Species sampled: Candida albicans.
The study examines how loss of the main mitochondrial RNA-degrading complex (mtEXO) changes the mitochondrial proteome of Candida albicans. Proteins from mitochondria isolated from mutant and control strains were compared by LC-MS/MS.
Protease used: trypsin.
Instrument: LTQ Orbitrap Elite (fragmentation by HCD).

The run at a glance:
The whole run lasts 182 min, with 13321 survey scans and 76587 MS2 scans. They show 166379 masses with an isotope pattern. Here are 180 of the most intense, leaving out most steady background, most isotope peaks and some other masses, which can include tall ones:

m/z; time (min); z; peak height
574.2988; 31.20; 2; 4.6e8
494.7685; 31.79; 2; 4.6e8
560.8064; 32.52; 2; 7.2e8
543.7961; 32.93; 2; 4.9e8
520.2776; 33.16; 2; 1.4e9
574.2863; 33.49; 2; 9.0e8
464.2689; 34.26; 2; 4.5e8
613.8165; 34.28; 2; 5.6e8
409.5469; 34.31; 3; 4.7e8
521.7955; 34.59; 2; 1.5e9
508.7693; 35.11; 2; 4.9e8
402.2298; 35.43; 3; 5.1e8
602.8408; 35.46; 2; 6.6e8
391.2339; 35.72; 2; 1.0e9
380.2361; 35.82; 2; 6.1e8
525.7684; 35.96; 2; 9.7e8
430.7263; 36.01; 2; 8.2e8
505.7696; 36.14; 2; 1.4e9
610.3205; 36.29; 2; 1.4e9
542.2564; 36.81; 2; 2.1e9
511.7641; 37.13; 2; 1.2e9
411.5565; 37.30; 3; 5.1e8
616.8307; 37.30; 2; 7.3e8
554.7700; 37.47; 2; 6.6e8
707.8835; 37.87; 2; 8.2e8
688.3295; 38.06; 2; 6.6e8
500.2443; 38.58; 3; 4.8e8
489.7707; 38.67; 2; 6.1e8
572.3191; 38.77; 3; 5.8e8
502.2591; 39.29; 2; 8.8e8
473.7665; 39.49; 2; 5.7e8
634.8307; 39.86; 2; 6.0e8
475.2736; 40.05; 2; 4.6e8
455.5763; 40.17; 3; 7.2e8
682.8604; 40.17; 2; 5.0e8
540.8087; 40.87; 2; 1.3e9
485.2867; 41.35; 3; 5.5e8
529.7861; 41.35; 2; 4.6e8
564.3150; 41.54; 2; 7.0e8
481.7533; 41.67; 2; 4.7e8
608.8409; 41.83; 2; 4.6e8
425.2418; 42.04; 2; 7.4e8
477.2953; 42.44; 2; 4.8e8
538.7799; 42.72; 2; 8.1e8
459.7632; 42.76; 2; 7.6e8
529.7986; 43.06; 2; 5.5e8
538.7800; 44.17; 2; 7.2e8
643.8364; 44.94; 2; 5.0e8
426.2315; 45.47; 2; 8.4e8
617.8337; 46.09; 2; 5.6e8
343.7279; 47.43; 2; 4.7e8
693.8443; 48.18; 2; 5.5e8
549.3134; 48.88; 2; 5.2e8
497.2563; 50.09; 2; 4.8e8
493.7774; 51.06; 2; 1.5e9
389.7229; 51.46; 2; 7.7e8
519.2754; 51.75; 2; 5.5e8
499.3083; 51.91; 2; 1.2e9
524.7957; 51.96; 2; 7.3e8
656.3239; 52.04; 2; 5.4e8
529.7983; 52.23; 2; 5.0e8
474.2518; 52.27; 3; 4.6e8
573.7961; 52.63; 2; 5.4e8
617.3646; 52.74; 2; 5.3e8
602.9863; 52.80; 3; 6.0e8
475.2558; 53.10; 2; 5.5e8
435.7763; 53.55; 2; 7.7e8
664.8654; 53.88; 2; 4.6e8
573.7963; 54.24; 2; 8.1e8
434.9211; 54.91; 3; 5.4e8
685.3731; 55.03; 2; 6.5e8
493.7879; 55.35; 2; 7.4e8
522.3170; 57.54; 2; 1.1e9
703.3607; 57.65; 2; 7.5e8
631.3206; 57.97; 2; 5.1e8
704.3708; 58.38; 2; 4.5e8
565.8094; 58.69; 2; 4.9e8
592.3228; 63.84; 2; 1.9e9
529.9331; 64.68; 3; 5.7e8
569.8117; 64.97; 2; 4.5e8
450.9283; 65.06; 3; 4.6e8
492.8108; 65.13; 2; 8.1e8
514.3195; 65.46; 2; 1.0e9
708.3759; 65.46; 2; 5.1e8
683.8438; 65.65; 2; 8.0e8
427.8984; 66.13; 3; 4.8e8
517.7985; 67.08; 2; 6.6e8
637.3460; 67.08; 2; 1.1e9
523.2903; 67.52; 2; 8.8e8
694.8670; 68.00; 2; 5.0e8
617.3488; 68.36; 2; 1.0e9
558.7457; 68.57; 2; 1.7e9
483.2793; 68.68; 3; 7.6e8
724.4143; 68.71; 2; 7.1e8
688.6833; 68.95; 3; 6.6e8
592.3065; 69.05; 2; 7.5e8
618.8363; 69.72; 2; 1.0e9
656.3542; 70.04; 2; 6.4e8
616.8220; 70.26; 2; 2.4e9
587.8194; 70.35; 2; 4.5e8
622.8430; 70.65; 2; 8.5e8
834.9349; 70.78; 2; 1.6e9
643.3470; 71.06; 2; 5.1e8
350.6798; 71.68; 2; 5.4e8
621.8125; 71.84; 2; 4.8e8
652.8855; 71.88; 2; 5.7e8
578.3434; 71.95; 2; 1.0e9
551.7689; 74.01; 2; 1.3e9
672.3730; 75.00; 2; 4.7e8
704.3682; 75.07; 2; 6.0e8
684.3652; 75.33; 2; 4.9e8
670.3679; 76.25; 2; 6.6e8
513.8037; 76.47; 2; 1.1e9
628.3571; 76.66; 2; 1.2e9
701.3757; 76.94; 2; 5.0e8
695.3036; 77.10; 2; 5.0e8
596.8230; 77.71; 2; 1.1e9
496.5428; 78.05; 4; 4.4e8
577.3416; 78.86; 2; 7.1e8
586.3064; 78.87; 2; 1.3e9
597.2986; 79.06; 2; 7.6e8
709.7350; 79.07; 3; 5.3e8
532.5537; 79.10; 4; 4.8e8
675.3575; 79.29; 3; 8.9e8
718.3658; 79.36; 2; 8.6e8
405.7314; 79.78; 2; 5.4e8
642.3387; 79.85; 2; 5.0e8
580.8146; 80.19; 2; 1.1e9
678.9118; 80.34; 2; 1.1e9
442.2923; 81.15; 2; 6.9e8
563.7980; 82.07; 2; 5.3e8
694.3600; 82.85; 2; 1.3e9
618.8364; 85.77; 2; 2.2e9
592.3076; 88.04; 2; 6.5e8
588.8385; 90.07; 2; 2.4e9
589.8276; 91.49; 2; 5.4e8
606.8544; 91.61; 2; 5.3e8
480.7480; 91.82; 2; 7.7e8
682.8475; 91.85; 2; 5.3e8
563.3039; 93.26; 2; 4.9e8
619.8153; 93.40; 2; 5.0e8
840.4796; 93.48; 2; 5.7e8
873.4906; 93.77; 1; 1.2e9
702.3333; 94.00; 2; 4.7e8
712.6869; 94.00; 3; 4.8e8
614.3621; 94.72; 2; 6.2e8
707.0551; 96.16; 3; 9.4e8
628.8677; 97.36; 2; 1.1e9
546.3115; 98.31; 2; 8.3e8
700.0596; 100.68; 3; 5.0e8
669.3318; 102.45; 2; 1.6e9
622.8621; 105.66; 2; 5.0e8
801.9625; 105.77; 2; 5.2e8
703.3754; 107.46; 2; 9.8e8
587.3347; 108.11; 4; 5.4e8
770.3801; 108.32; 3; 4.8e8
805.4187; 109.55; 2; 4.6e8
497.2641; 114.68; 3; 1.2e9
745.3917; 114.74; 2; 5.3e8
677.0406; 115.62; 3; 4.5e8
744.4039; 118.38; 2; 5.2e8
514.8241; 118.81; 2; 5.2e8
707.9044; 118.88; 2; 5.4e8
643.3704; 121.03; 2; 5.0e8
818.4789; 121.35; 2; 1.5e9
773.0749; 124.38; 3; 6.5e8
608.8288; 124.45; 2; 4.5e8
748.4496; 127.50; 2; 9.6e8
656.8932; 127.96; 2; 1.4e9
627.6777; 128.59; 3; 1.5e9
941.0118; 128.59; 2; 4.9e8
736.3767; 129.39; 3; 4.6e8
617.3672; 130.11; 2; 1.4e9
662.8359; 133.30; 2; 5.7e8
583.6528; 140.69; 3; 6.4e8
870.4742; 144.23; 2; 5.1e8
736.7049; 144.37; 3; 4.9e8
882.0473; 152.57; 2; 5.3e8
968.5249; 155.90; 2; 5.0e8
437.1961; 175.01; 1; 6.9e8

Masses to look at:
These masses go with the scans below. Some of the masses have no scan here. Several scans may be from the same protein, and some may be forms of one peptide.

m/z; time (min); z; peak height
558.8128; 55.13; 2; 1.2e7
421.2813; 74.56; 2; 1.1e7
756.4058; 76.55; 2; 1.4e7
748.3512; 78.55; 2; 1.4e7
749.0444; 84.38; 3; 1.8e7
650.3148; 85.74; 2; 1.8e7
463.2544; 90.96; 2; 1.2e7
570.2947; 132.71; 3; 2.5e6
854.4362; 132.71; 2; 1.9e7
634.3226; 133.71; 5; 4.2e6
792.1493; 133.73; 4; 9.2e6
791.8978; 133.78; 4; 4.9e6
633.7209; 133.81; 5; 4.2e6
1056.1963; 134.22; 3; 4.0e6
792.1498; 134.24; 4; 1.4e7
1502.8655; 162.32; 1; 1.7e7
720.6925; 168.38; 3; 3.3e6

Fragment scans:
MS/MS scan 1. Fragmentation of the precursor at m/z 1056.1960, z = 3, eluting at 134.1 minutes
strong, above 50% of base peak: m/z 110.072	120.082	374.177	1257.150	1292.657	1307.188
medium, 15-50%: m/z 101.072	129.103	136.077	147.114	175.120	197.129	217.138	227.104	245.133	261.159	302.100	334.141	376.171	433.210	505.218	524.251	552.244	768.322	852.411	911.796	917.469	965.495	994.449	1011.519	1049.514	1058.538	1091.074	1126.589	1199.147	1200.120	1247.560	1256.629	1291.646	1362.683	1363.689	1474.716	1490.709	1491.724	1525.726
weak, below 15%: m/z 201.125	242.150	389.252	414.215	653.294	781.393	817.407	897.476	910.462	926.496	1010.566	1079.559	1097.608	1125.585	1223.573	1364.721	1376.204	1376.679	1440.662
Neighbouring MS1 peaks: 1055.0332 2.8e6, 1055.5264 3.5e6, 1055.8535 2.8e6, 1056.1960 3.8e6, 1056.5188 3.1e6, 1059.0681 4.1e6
Ions assigned: Imm-H at 110.072; Imm-F at 120.082; y(22)^2+ at 1307.188; y(1) at 175.120; b(3) at 302.100; y(20)^2+ at 1199.147; int(DFA) at 334.141; p-H2O^3+ at 1049.514; b(5) at 552.244; b(7) at 768.322; y(21)^2+ at 1256.629; a(5) at 524.251; Imm-Q at 101.072; b(6) at 653.294; y(19)^2+ at 1125.585; y(8) at 926.496
Sequences that fit:
* DEGLHTDFAC(cam)LLFAHLQNRPSPEIVER picked at isotope +2, 0.75
* DEGLHTDFAC(cam)LLFAHLQN(deam)RPSPEIVER picked at isotope +1, 0.10
* another sequence or form, 0.15
The 1 Da shift has two readings: isotope or deamidation.
Source protein: Ribonucleotide-diphosphate reductase subunit (RNR21, Q5A0L0)

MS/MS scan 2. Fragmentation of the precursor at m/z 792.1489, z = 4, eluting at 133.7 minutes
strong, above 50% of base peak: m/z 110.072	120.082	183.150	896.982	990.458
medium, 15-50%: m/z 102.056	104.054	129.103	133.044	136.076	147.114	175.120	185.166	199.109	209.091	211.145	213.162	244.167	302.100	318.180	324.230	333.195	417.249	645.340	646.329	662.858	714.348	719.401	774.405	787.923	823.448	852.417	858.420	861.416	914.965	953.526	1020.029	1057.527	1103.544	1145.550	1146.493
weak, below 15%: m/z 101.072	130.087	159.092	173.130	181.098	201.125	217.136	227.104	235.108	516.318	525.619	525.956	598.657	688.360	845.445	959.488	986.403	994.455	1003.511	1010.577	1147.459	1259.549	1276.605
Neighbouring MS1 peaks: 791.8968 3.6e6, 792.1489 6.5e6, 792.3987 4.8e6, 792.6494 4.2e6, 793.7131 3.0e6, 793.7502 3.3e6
Ions assigned: Imm-F at 120.082; y(15)^2+ at 896.982; Imm-H at 110.072; y(14)^2+ at 823.448; y(13)^2+ at 787.923; y(1) at 175.120; y(16)^2+ at 953.526; Imm-C(cam) at 133.044; Imm-E at 102.056; y(12)^2+ at 719.401; b(3) at 302.100; y(11)^2+ at 662.858; y(4) at 516.318; y(13)^3+ iso1 at 525.956; Imm-Q at 101.072; y(13)^3+ at 525.619; b(11) at 1259.549
Sequences that fit:
* DEGLHTDFAC(cam)LLFAHLQNRPSPEIVER picked at isotope +1, 0.90
Source protein: Ribonucleotide-diphosphate reductase subunit (RNR21, Q5A0L0)

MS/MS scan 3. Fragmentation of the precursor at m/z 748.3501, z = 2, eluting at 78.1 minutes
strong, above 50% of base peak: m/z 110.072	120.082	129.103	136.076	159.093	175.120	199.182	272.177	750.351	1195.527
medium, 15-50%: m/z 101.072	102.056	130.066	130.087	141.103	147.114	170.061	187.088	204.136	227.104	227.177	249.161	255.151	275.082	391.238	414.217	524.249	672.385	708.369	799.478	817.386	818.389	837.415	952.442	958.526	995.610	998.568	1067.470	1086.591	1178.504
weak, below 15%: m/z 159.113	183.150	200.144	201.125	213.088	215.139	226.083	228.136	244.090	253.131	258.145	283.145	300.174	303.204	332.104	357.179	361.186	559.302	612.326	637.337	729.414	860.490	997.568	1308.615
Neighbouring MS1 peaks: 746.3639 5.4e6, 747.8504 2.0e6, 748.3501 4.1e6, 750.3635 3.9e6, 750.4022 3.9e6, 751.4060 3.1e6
Ions assigned: a(2) at 272.177; Imm-Y at 136.076; y(10) at 1195.527; y(1) at 175.120; Imm-W at 159.093; y(9) at 1067.470; Imm-Q at 101.072; Imm-E at 102.056; y(7) at 837.415; y(6) at 708.369; y(10)-NH3 at 1178.504; y(4) at 524.249; y(8) at 952.442; int(IQD) at 357.179; b(2) at 300.174; y(5) at 637.337; y(3) at 361.186; y(11) at 1308.615
Sequences that fit:
* WIQDDEALYGER picked at isotope +1, 0.99
Source protein: Ribonucleotide-diphosphate reductase subunit (RNR21, Q5A0L0)

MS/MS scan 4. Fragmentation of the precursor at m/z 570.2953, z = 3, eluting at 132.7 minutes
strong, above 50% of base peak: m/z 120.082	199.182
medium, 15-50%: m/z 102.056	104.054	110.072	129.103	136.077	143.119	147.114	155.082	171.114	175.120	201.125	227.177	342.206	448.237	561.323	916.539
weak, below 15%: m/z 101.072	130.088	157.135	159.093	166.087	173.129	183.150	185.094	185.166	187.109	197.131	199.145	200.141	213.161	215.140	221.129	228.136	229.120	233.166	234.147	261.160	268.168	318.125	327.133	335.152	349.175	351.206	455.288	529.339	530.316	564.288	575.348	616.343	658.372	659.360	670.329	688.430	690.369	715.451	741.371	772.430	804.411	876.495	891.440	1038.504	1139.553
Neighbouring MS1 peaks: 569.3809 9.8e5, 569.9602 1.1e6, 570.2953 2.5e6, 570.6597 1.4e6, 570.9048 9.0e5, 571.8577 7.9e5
Ions assigned: Imm-F at 120.082; Imm-M at 104.054; y(1) at 175.120; a(2) at 143.119; y(3) at 448.237; b(2) at 171.114; y(4) at 561.323; Imm-E at 102.056; y(2) at 335.152; y(7) at 891.440; y(5) at 690.369; int(PGL) at 268.168; y(6) at 804.411; y(8) at 1038.504; p-NH3^3+ at 564.288; y(9) at 1139.553; y(2)-NH3 at 318.125
Sequences that fit:
* GLMPGLTFSNELIC(cam)R picked at isotope +1, 0.99
Source protein: Ribonucleotide-diphosphate reductase subunit (RNR21, Q5A0L0)

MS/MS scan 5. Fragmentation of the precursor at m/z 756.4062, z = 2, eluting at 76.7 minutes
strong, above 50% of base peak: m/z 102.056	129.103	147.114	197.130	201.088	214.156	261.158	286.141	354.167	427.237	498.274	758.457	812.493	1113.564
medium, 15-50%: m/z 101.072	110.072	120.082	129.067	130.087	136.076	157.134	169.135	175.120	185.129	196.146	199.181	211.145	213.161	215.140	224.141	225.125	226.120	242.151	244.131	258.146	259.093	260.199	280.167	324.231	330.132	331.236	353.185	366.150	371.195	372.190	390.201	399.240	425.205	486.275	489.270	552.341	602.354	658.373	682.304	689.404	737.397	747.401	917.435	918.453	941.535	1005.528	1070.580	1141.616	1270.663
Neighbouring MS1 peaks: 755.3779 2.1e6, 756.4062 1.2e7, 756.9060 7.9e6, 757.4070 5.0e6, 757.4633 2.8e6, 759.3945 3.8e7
Ions assigned: a(2) at 214.156; y(7) at 812.493; y(1)-H2O at 129.103; b(3)-NH3 at 354.167; Imm-E at 102.056; int(EA) at 201.088; y(2) at 261.158; y(1) at 147.114; y(4) at 489.270; y(3) at 390.201; b(2)-NH3 at 225.125; b(2) at 242.151; y(3)-H2O at 372.190; b(2)-H2O at 224.141; y(5) at 602.354; int(PL) at 211.145; y(11) at 1270.663; int(PLL) at 324.231; a(1) at 101.072; int(LV) at 213.161; b(6)-H2O at 682.304; p-H2O^2+ at 747.401; b(3) at 371.195; b(3)-H2O at 353.185; int(EE) at 259.093; y(10) at 1141.616; y(8) at 941.535; b(4)-NH3 at 425.205; y(9) at 1070.580; y(1)-NH3 at 130.087; int(PLLVE) at 552.341; b(9)-H2O at 1005.528; y(2)-NH3 at 244.131; int(EAE) at 330.132
Sequences that fit:
* QLEAEEPLLVENK, 0.99
Source protein: Ribonucleotide-diphosphate reductase subunit (RNR21, Q5A0L0)

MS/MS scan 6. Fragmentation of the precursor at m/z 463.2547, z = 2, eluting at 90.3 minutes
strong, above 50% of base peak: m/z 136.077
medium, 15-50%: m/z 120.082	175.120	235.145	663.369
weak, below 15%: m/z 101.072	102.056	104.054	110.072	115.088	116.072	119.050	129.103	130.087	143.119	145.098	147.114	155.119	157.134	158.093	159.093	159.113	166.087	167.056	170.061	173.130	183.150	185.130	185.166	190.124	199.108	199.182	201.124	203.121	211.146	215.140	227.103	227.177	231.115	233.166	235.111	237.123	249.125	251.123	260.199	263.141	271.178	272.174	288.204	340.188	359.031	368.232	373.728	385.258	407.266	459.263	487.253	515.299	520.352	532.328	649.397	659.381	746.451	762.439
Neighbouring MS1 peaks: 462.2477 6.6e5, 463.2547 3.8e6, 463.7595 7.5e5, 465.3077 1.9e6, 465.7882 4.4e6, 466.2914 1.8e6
Ions assigned: Imm-Y at 136.077; a(2) at 235.145; y(5) at 663.369; Imm-F at 120.082; y(1) at 175.120; y(3) at 385.258; y(4) at 532.328; y(3)-NH3 at 368.232; b(2) at 263.141; int(PI-CO) at 183.150; y(6) at 762.439; int(PI) at 211.146; int(VM) at 231.115; Imm-M at 104.054; y(1)-NH3 at 158.093; int(VM-CO) at 203.121; y(4)-NH3 at 515.299; y(2)-NH3 at 271.178; y(2) at 288.204
Sequences that fit:
* YVMFPIR, 0.99
Source protein: Ribonucleotide-diphosphate reductase subunit (RNR21, Q5A0L0)

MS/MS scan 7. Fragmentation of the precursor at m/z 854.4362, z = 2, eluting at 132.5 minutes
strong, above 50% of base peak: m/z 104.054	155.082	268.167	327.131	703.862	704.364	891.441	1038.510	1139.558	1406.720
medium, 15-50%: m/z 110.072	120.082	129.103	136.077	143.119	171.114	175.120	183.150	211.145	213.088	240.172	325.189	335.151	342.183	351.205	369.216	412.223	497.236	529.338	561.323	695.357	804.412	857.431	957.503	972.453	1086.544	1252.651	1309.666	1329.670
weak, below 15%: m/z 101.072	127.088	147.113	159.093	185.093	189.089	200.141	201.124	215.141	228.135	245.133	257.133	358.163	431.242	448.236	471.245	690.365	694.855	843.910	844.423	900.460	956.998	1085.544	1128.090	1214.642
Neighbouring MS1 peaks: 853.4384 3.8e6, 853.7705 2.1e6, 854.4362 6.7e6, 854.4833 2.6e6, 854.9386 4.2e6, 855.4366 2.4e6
Ions assigned: Imm-M at 104.054; y(9) at 1139.558; int(PG) at 155.082; y(12) at 1406.720; y(8) at 1038.510; y(7) at 891.441; y(12)^2+ iso1 at 704.364; y(12)^2+ at 703.862; int(PGL) at 268.167; y(1) at 175.120; Imm-F at 120.082; y(11) at 1309.666; b(2) at 171.114; a(2) at 143.119; y(2) at 335.151; y(6) at 804.412; y(4) at 561.323; int(PGLT) at 369.216; y(12)-H2O^2+ iso1 at 695.357; y(10) at 1252.651; y(3) at 448.236; int(PG-CO) at 127.088; y(12)-H2O^2+ at 694.855; int(LM) at 245.133; y(5) at 690.365; int(LT) at 215.141
Sequences that fit:
* GLMPGLTFSNELIC(cam)R, 0.99
Source protein: Ribonucleotide-diphosphate reductase subunit (RNR21, Q5A0L0)

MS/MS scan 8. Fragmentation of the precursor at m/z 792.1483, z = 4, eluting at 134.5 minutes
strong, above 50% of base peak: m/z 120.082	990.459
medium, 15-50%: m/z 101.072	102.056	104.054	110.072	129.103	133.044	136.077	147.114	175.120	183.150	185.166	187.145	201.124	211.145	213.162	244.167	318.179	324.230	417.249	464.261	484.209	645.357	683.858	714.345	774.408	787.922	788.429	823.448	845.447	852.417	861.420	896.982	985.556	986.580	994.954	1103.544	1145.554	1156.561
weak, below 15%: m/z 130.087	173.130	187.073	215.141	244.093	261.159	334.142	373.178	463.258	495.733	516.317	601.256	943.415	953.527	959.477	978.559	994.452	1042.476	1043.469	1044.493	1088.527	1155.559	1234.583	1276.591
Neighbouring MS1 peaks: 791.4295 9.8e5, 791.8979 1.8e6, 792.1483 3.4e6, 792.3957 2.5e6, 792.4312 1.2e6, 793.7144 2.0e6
Ions assigned: Imm-F at 120.082; Imm-H at 110.072; y(15)^2+ at 896.982; y(5) at 645.357; y(1) at 175.120; Imm-E at 102.056; y(13)^2+ iso1 at 788.429; y(14)^2+ at 823.448; Imm-Q at 101.072; y(13)^2+ at 787.922; Imm-C(cam) at 133.044; y(4) at 516.317; y(16)^2+ at 953.527
Sequences that fit:
* DEGLHTDFAC(cam)LLFAHLQNRPSPEIVER picked at isotope +1, 0.90
Source protein: Ribonucleotide-diphosphate reductase subunit (RNR21, Q5A0L0)

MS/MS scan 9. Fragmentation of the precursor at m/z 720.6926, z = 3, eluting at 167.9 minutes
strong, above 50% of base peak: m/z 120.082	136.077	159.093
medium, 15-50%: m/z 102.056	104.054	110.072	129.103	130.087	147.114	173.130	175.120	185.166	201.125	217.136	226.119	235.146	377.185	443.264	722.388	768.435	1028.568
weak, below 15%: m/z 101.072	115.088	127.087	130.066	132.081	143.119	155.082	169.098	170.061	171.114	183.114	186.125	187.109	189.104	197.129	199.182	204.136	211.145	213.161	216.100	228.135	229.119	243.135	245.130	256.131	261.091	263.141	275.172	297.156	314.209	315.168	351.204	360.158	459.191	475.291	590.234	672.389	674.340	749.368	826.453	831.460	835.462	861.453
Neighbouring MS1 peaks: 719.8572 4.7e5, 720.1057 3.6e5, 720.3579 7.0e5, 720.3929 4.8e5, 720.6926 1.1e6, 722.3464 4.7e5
Ions assigned: Imm-F at 120.082; Imm-Y at 136.077; y(1)-H2O at 129.103; y(1) at 147.114; Imm-M at 104.054; a(2) at 235.146; Imm-E at 102.056; y(1)-NH3 at 130.087; b(3) at 377.185; int(ISL) at 314.209; y(2)-H2O at 186.125; y(2) at 204.136; b(3)-NH3 at 360.158; y(5) at 475.291; y(3) at 275.172; b(2)-H2O at 245.130; y(8) at 831.460; int(NVT-H2O) at 297.156; b(2) at 263.141; y(2)-NH3 at 187.109; int(NVT) at 315.168
Sequences that fit:
* VYNVTNPFDFMENISLAGK picked at isotope +1, 0.90
Source protein: Ribonucleotide-diphosphate reductase subunit (RNR21, Q5A0L0)

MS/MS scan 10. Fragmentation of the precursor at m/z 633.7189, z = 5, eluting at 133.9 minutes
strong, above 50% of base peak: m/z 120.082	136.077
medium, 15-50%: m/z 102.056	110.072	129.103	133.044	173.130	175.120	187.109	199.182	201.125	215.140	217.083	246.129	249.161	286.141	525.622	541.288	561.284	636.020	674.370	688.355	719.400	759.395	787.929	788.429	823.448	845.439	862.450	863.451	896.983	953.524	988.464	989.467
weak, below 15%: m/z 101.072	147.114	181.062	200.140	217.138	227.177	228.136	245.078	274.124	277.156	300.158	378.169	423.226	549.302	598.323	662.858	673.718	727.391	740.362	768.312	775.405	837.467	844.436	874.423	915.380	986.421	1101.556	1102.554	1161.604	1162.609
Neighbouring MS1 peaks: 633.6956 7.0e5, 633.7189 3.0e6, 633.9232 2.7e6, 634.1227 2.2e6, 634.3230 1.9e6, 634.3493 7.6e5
Ions assigned: Imm-F at 120.082; Imm-H at 110.072; y(1) at 175.120; y(15)^2+ at 896.983; a(2) at 217.083; y(14)^2+ at 823.448; y(12)^2+ at 719.400; y(13)^2+ iso1 at 788.429; Imm-C(cam) at 133.044; y(16)^3+ at 636.020; y(13)^2+ at 787.929; y(13)^3+ at 525.622; Imm-E at 102.056; y(16)^2+ at 953.524; y(15)^3+ at 598.323; y(11)^2+ at 662.858; y(17)^3+ at 673.718; y(14)^3+ at 549.302; b(9) at 986.421; Imm-Q at 101.072; b(2) at 245.078; int(EGL) at 300.158
Sequences that fit:
* DEGLHTDFAC(cam)LLFAHLQNRPSPEIVER, 0.90
Source protein: Ribonucleotide-diphosphate reductase subunit (RNR21, Q5A0L0)

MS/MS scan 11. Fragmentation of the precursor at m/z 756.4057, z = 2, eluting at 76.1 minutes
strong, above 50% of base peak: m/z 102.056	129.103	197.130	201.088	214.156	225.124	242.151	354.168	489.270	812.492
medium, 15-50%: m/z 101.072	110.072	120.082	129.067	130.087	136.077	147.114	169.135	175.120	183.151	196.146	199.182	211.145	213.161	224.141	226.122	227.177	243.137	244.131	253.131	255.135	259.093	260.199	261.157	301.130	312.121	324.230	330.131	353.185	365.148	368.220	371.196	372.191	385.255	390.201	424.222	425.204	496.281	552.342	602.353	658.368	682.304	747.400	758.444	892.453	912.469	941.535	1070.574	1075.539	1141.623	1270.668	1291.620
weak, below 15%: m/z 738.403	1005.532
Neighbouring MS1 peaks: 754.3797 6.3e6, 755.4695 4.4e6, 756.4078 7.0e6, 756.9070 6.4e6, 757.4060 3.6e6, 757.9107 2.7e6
Same precursor as scan 5. Shared peaks include scan 5's y(3), y(4), y(5), y(7), y(8), y(9), y(10) and y(11).
Ions assigned: a(2) at 214.156; y(7) at 812.492; y(1)-H2O at 129.103; b(2) at 242.151; b(3)-NH3 at 354.168; Imm-E at 102.056; b(2)-NH3 at 225.124; int(EA) at 201.088; y(4) at 489.270; int(LL-CO) at 199.182; a(1) at 101.072; y(2) at 261.157; y(3) at 390.201; y(3)-H2O at 372.191; y(1) at 147.114; b(2)-H2O at 224.141; p-H2O^2+ at 747.400; int(PLL) at 324.230; int(LL) at 227.177; y(11) at 1270.668; int(PL) at 211.145; b(6)-H2O at 682.304; b(3) at 371.196; y(5) at 602.353; y(10) at 1141.623; b(3)-H2O at 353.185; y(1)-NH3 at 130.087; int(LE) at 243.137; b(4)-NH3 at 425.204; int(PLLVE) at 552.342; y(9) at 1070.574; int(EE) at 259.093; y(8) at 941.535; int(LV) at 213.161; b(8)-H2O at 892.453; y(2)-NH3 at 244.131; int(PL-CO) at 183.151; b(4)-H2O at 424.222; int(EAE) at 330.131; int(EAE-H2O) at 312.121; b(9)-H2O at 1005.532
Sequences that fit:
* QLEAEEPLLVENK, 0.99
Source protein: Ribonucleotide-diphosphate reductase subunit (RNR21, Q5A0L0)

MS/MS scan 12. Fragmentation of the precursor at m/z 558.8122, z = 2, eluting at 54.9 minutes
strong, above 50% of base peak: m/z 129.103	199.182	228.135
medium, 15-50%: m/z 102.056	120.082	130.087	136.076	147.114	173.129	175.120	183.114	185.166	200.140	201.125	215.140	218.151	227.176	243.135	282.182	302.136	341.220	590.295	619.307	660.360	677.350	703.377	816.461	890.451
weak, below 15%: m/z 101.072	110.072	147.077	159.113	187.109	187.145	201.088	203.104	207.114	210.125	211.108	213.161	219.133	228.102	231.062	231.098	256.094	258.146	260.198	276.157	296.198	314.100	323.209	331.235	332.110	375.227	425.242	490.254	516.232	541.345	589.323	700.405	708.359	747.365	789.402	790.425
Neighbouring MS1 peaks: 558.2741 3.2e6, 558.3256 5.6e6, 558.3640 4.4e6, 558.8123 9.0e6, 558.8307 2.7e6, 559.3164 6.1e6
Ions assigned: a(2) at 199.182; y(1)-H2O at 129.103; y(8) at 890.451; y(1) at 147.114; b(2) at 227.176; y(1)-NH3 at 130.087; Imm-E at 102.056; y(6) at 660.360; int(TEA) at 302.136; y(4) at 490.254; y(3) at 375.227; y(2)-H2O at 258.146; y(2) at 276.157; y(7) at 789.402; y(5) at 589.323
Sequences that fit:
* IITEAVDVEK, 0.99
Source protein: Ribonucleotide-diphosphate reductase subunit (RNR21, Q5A0L0)

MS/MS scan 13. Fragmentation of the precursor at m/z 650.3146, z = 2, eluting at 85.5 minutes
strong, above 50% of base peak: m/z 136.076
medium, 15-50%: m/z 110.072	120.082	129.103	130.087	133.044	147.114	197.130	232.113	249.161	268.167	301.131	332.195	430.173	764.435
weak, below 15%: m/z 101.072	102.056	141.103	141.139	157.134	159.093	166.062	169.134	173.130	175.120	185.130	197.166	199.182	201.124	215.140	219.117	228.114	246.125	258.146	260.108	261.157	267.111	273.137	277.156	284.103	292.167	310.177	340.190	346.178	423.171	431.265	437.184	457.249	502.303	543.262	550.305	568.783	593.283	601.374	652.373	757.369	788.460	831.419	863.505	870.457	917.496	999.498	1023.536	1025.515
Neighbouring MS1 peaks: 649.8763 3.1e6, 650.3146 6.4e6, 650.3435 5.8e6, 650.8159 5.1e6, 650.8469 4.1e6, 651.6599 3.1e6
Ions assigned: Imm-Y at 136.076; b(2) at 301.131; Imm-F at 120.082; y(1)-H2O at 129.103; y(1) at 147.114; Imm-H at 110.072; y(1)-NH3 at 130.087; b(3) at 430.173; y(2) at 310.177; a(2) at 273.137; y(7) at 999.498; y(8)^2+ at 568.783; Imm-W at 159.093; Imm-E at 102.056; b(4) at 543.262; y(5) at 757.369; y(3) at 457.249; y(6) at 870.457; int(HE) at 267.111; y(2)-H2O at 292.167
Sequences that fit:
* YHEIWNFYK, 0.99
Source protein: Ribonucleotide-diphosphate reductase subunit (RNR21, Q5A0L0)

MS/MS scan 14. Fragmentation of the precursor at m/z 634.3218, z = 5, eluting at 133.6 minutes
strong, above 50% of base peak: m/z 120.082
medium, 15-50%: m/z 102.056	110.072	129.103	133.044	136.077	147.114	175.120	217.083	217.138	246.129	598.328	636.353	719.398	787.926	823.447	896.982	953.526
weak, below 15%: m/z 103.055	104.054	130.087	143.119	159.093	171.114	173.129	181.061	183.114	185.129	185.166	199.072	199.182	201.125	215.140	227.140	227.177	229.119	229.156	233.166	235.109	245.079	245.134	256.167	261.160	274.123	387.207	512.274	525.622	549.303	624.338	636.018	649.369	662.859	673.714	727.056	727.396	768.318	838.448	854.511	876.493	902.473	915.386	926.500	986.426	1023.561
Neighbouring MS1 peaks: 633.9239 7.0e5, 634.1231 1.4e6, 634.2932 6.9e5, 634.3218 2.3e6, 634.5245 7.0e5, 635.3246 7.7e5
Ions assigned: Imm-F at 120.082; Imm-H at 110.072; y(15)^2+ at 896.982; a(2) at 217.083; y(14)^2+ at 823.447; y(12)^2+ at 719.398; y(16)^3+ iso1 at 636.353; int(C(cam)L-CO) at 246.129; Imm-C(cam) at 133.044; y(1) at 175.120; y(13)^2+ at 787.926; Imm-E at 102.056; y(15)^3+ at 598.328; y(16)^2+ at 953.526; y(16)^3+ at 636.018; int(VE-CO) at 201.125; y(13)^3+ at 525.622; int(LL-CO) at 199.182; b(2) at 245.079; int(C(cam)L) at 274.123; b(8) at 915.386; y(8) at 926.500; y(11)^2+ at 662.859; b(9) at 986.426; b(7) at 768.318; y(18)^3+ iso1 at 727.396; int(VE) at 229.119; y(14)^3+ at 549.303; int(LF) at 261.160; int(C(cam)LL) at 387.207; int(GL-CO) at 143.119; int(LL) at 227.177; y(17)^3+ at 673.714; int(LF-CO) at 233.166; int(GL) at 171.114; y(18)^3+ at 727.056
Sequences that fit:
* DEGLHTDFAC(cam)LLFAHLQNRPSPEIVER picked at isotope +3, 0.99
Source protein: Ribonucleotide-diphosphate reductase subunit (RNR21, Q5A0L0)

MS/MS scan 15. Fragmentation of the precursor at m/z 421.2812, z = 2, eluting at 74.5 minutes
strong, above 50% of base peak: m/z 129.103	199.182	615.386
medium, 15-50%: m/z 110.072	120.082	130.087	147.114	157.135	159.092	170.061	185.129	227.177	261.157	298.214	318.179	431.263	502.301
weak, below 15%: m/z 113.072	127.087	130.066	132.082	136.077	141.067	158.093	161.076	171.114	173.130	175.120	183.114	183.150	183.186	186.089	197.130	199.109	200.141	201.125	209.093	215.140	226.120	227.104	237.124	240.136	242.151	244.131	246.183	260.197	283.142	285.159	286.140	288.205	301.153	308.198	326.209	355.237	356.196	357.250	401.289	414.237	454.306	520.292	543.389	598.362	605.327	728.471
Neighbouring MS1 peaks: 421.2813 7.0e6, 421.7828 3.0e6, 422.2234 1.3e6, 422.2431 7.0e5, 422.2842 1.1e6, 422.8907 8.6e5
Ions assigned: a(2) at 199.182; y(6) at 615.386; y(1)-H2O at 129.103; b(2) at 227.177; y(3) at 318.179; y(5) at 502.301; y(4) at 431.263; y(1) at 147.114; int(LA) at 185.129; y(2) at 261.157; y(1)-NH3 at 130.087; int(LA-CO) at 157.135; int(LLA) at 298.214; y(7) at 728.471; y(2)-NH3 at 244.131; y(3)-NH3 at 301.153; int(LGN) at 285.159; y(4)-NH3 at 414.237; int(LG) at 171.114; int(LALG) at 355.237; int(ALG) at 242.151; int(ALGN) at 356.196; y(6)^2+ at 308.198; y(6)-NH3 at 598.362
Sequences that fit:
* LLLALGNK, 0.99
Source protein: Ribonucleotide-diphosphate reductase subunit (RNR21, Q5A0L0)

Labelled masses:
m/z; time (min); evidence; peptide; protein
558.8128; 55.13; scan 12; IITEAVDVEK; RNR21
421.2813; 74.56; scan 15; LLLALGNK; RNR21
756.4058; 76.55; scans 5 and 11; QLEAEEPLLVENK; RNR21
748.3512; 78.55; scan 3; WIQDDEALYGER picked at isotope +1; RNR21
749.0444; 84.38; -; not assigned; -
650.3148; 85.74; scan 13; YHEIWNFYK; RNR21
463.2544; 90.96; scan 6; YVMFPIR; RNR21
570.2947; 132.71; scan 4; GLMPGLTFSNELIC(cam)R picked at isotope +1; RNR21
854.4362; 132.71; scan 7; GLMPGLTFSNELIC(cam)R; RNR21
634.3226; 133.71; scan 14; DEGLHTDFAC(cam)LLFAHLQNRPSPEIVER picked at isotope +3; RNR21
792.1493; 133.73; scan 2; DEGLHTDFAC(cam)LLFAHLQNRPSPEIVER picked at isotope +1; RNR21
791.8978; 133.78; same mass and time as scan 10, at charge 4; DEGLHTDFAC(cam)LLFAHLQNRPSPEIVER; RNR21
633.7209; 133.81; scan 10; DEGLHTDFAC(cam)LLFAHLQNRPSPEIVER; RNR21
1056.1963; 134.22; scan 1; DEGLHTDFAC(cam)LLFAHLQNRPSPEIVER picked at isotope +2 (uncertain); RNR21
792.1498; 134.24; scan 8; DEGLHTDFAC(cam)LLFAHLQNRPSPEIVER picked at isotope +1; RNR21
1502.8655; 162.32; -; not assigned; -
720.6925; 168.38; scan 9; VYNVTNPFDFMENISLAGK picked at isotope +1; RNR21

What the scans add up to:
- Scans 1, 2, 3, 4, 5, 6, 7, 8, 9, 10, 11, 12, 13, 14 and 15: 9 peptides of Ribonucleotide-diphosphate reductase subunit (RNR21, Q5A0L0). These scans cover residues 85-97, 100-115, 234-245, 271-322, 352-359 and 361-379 of its 413 residues.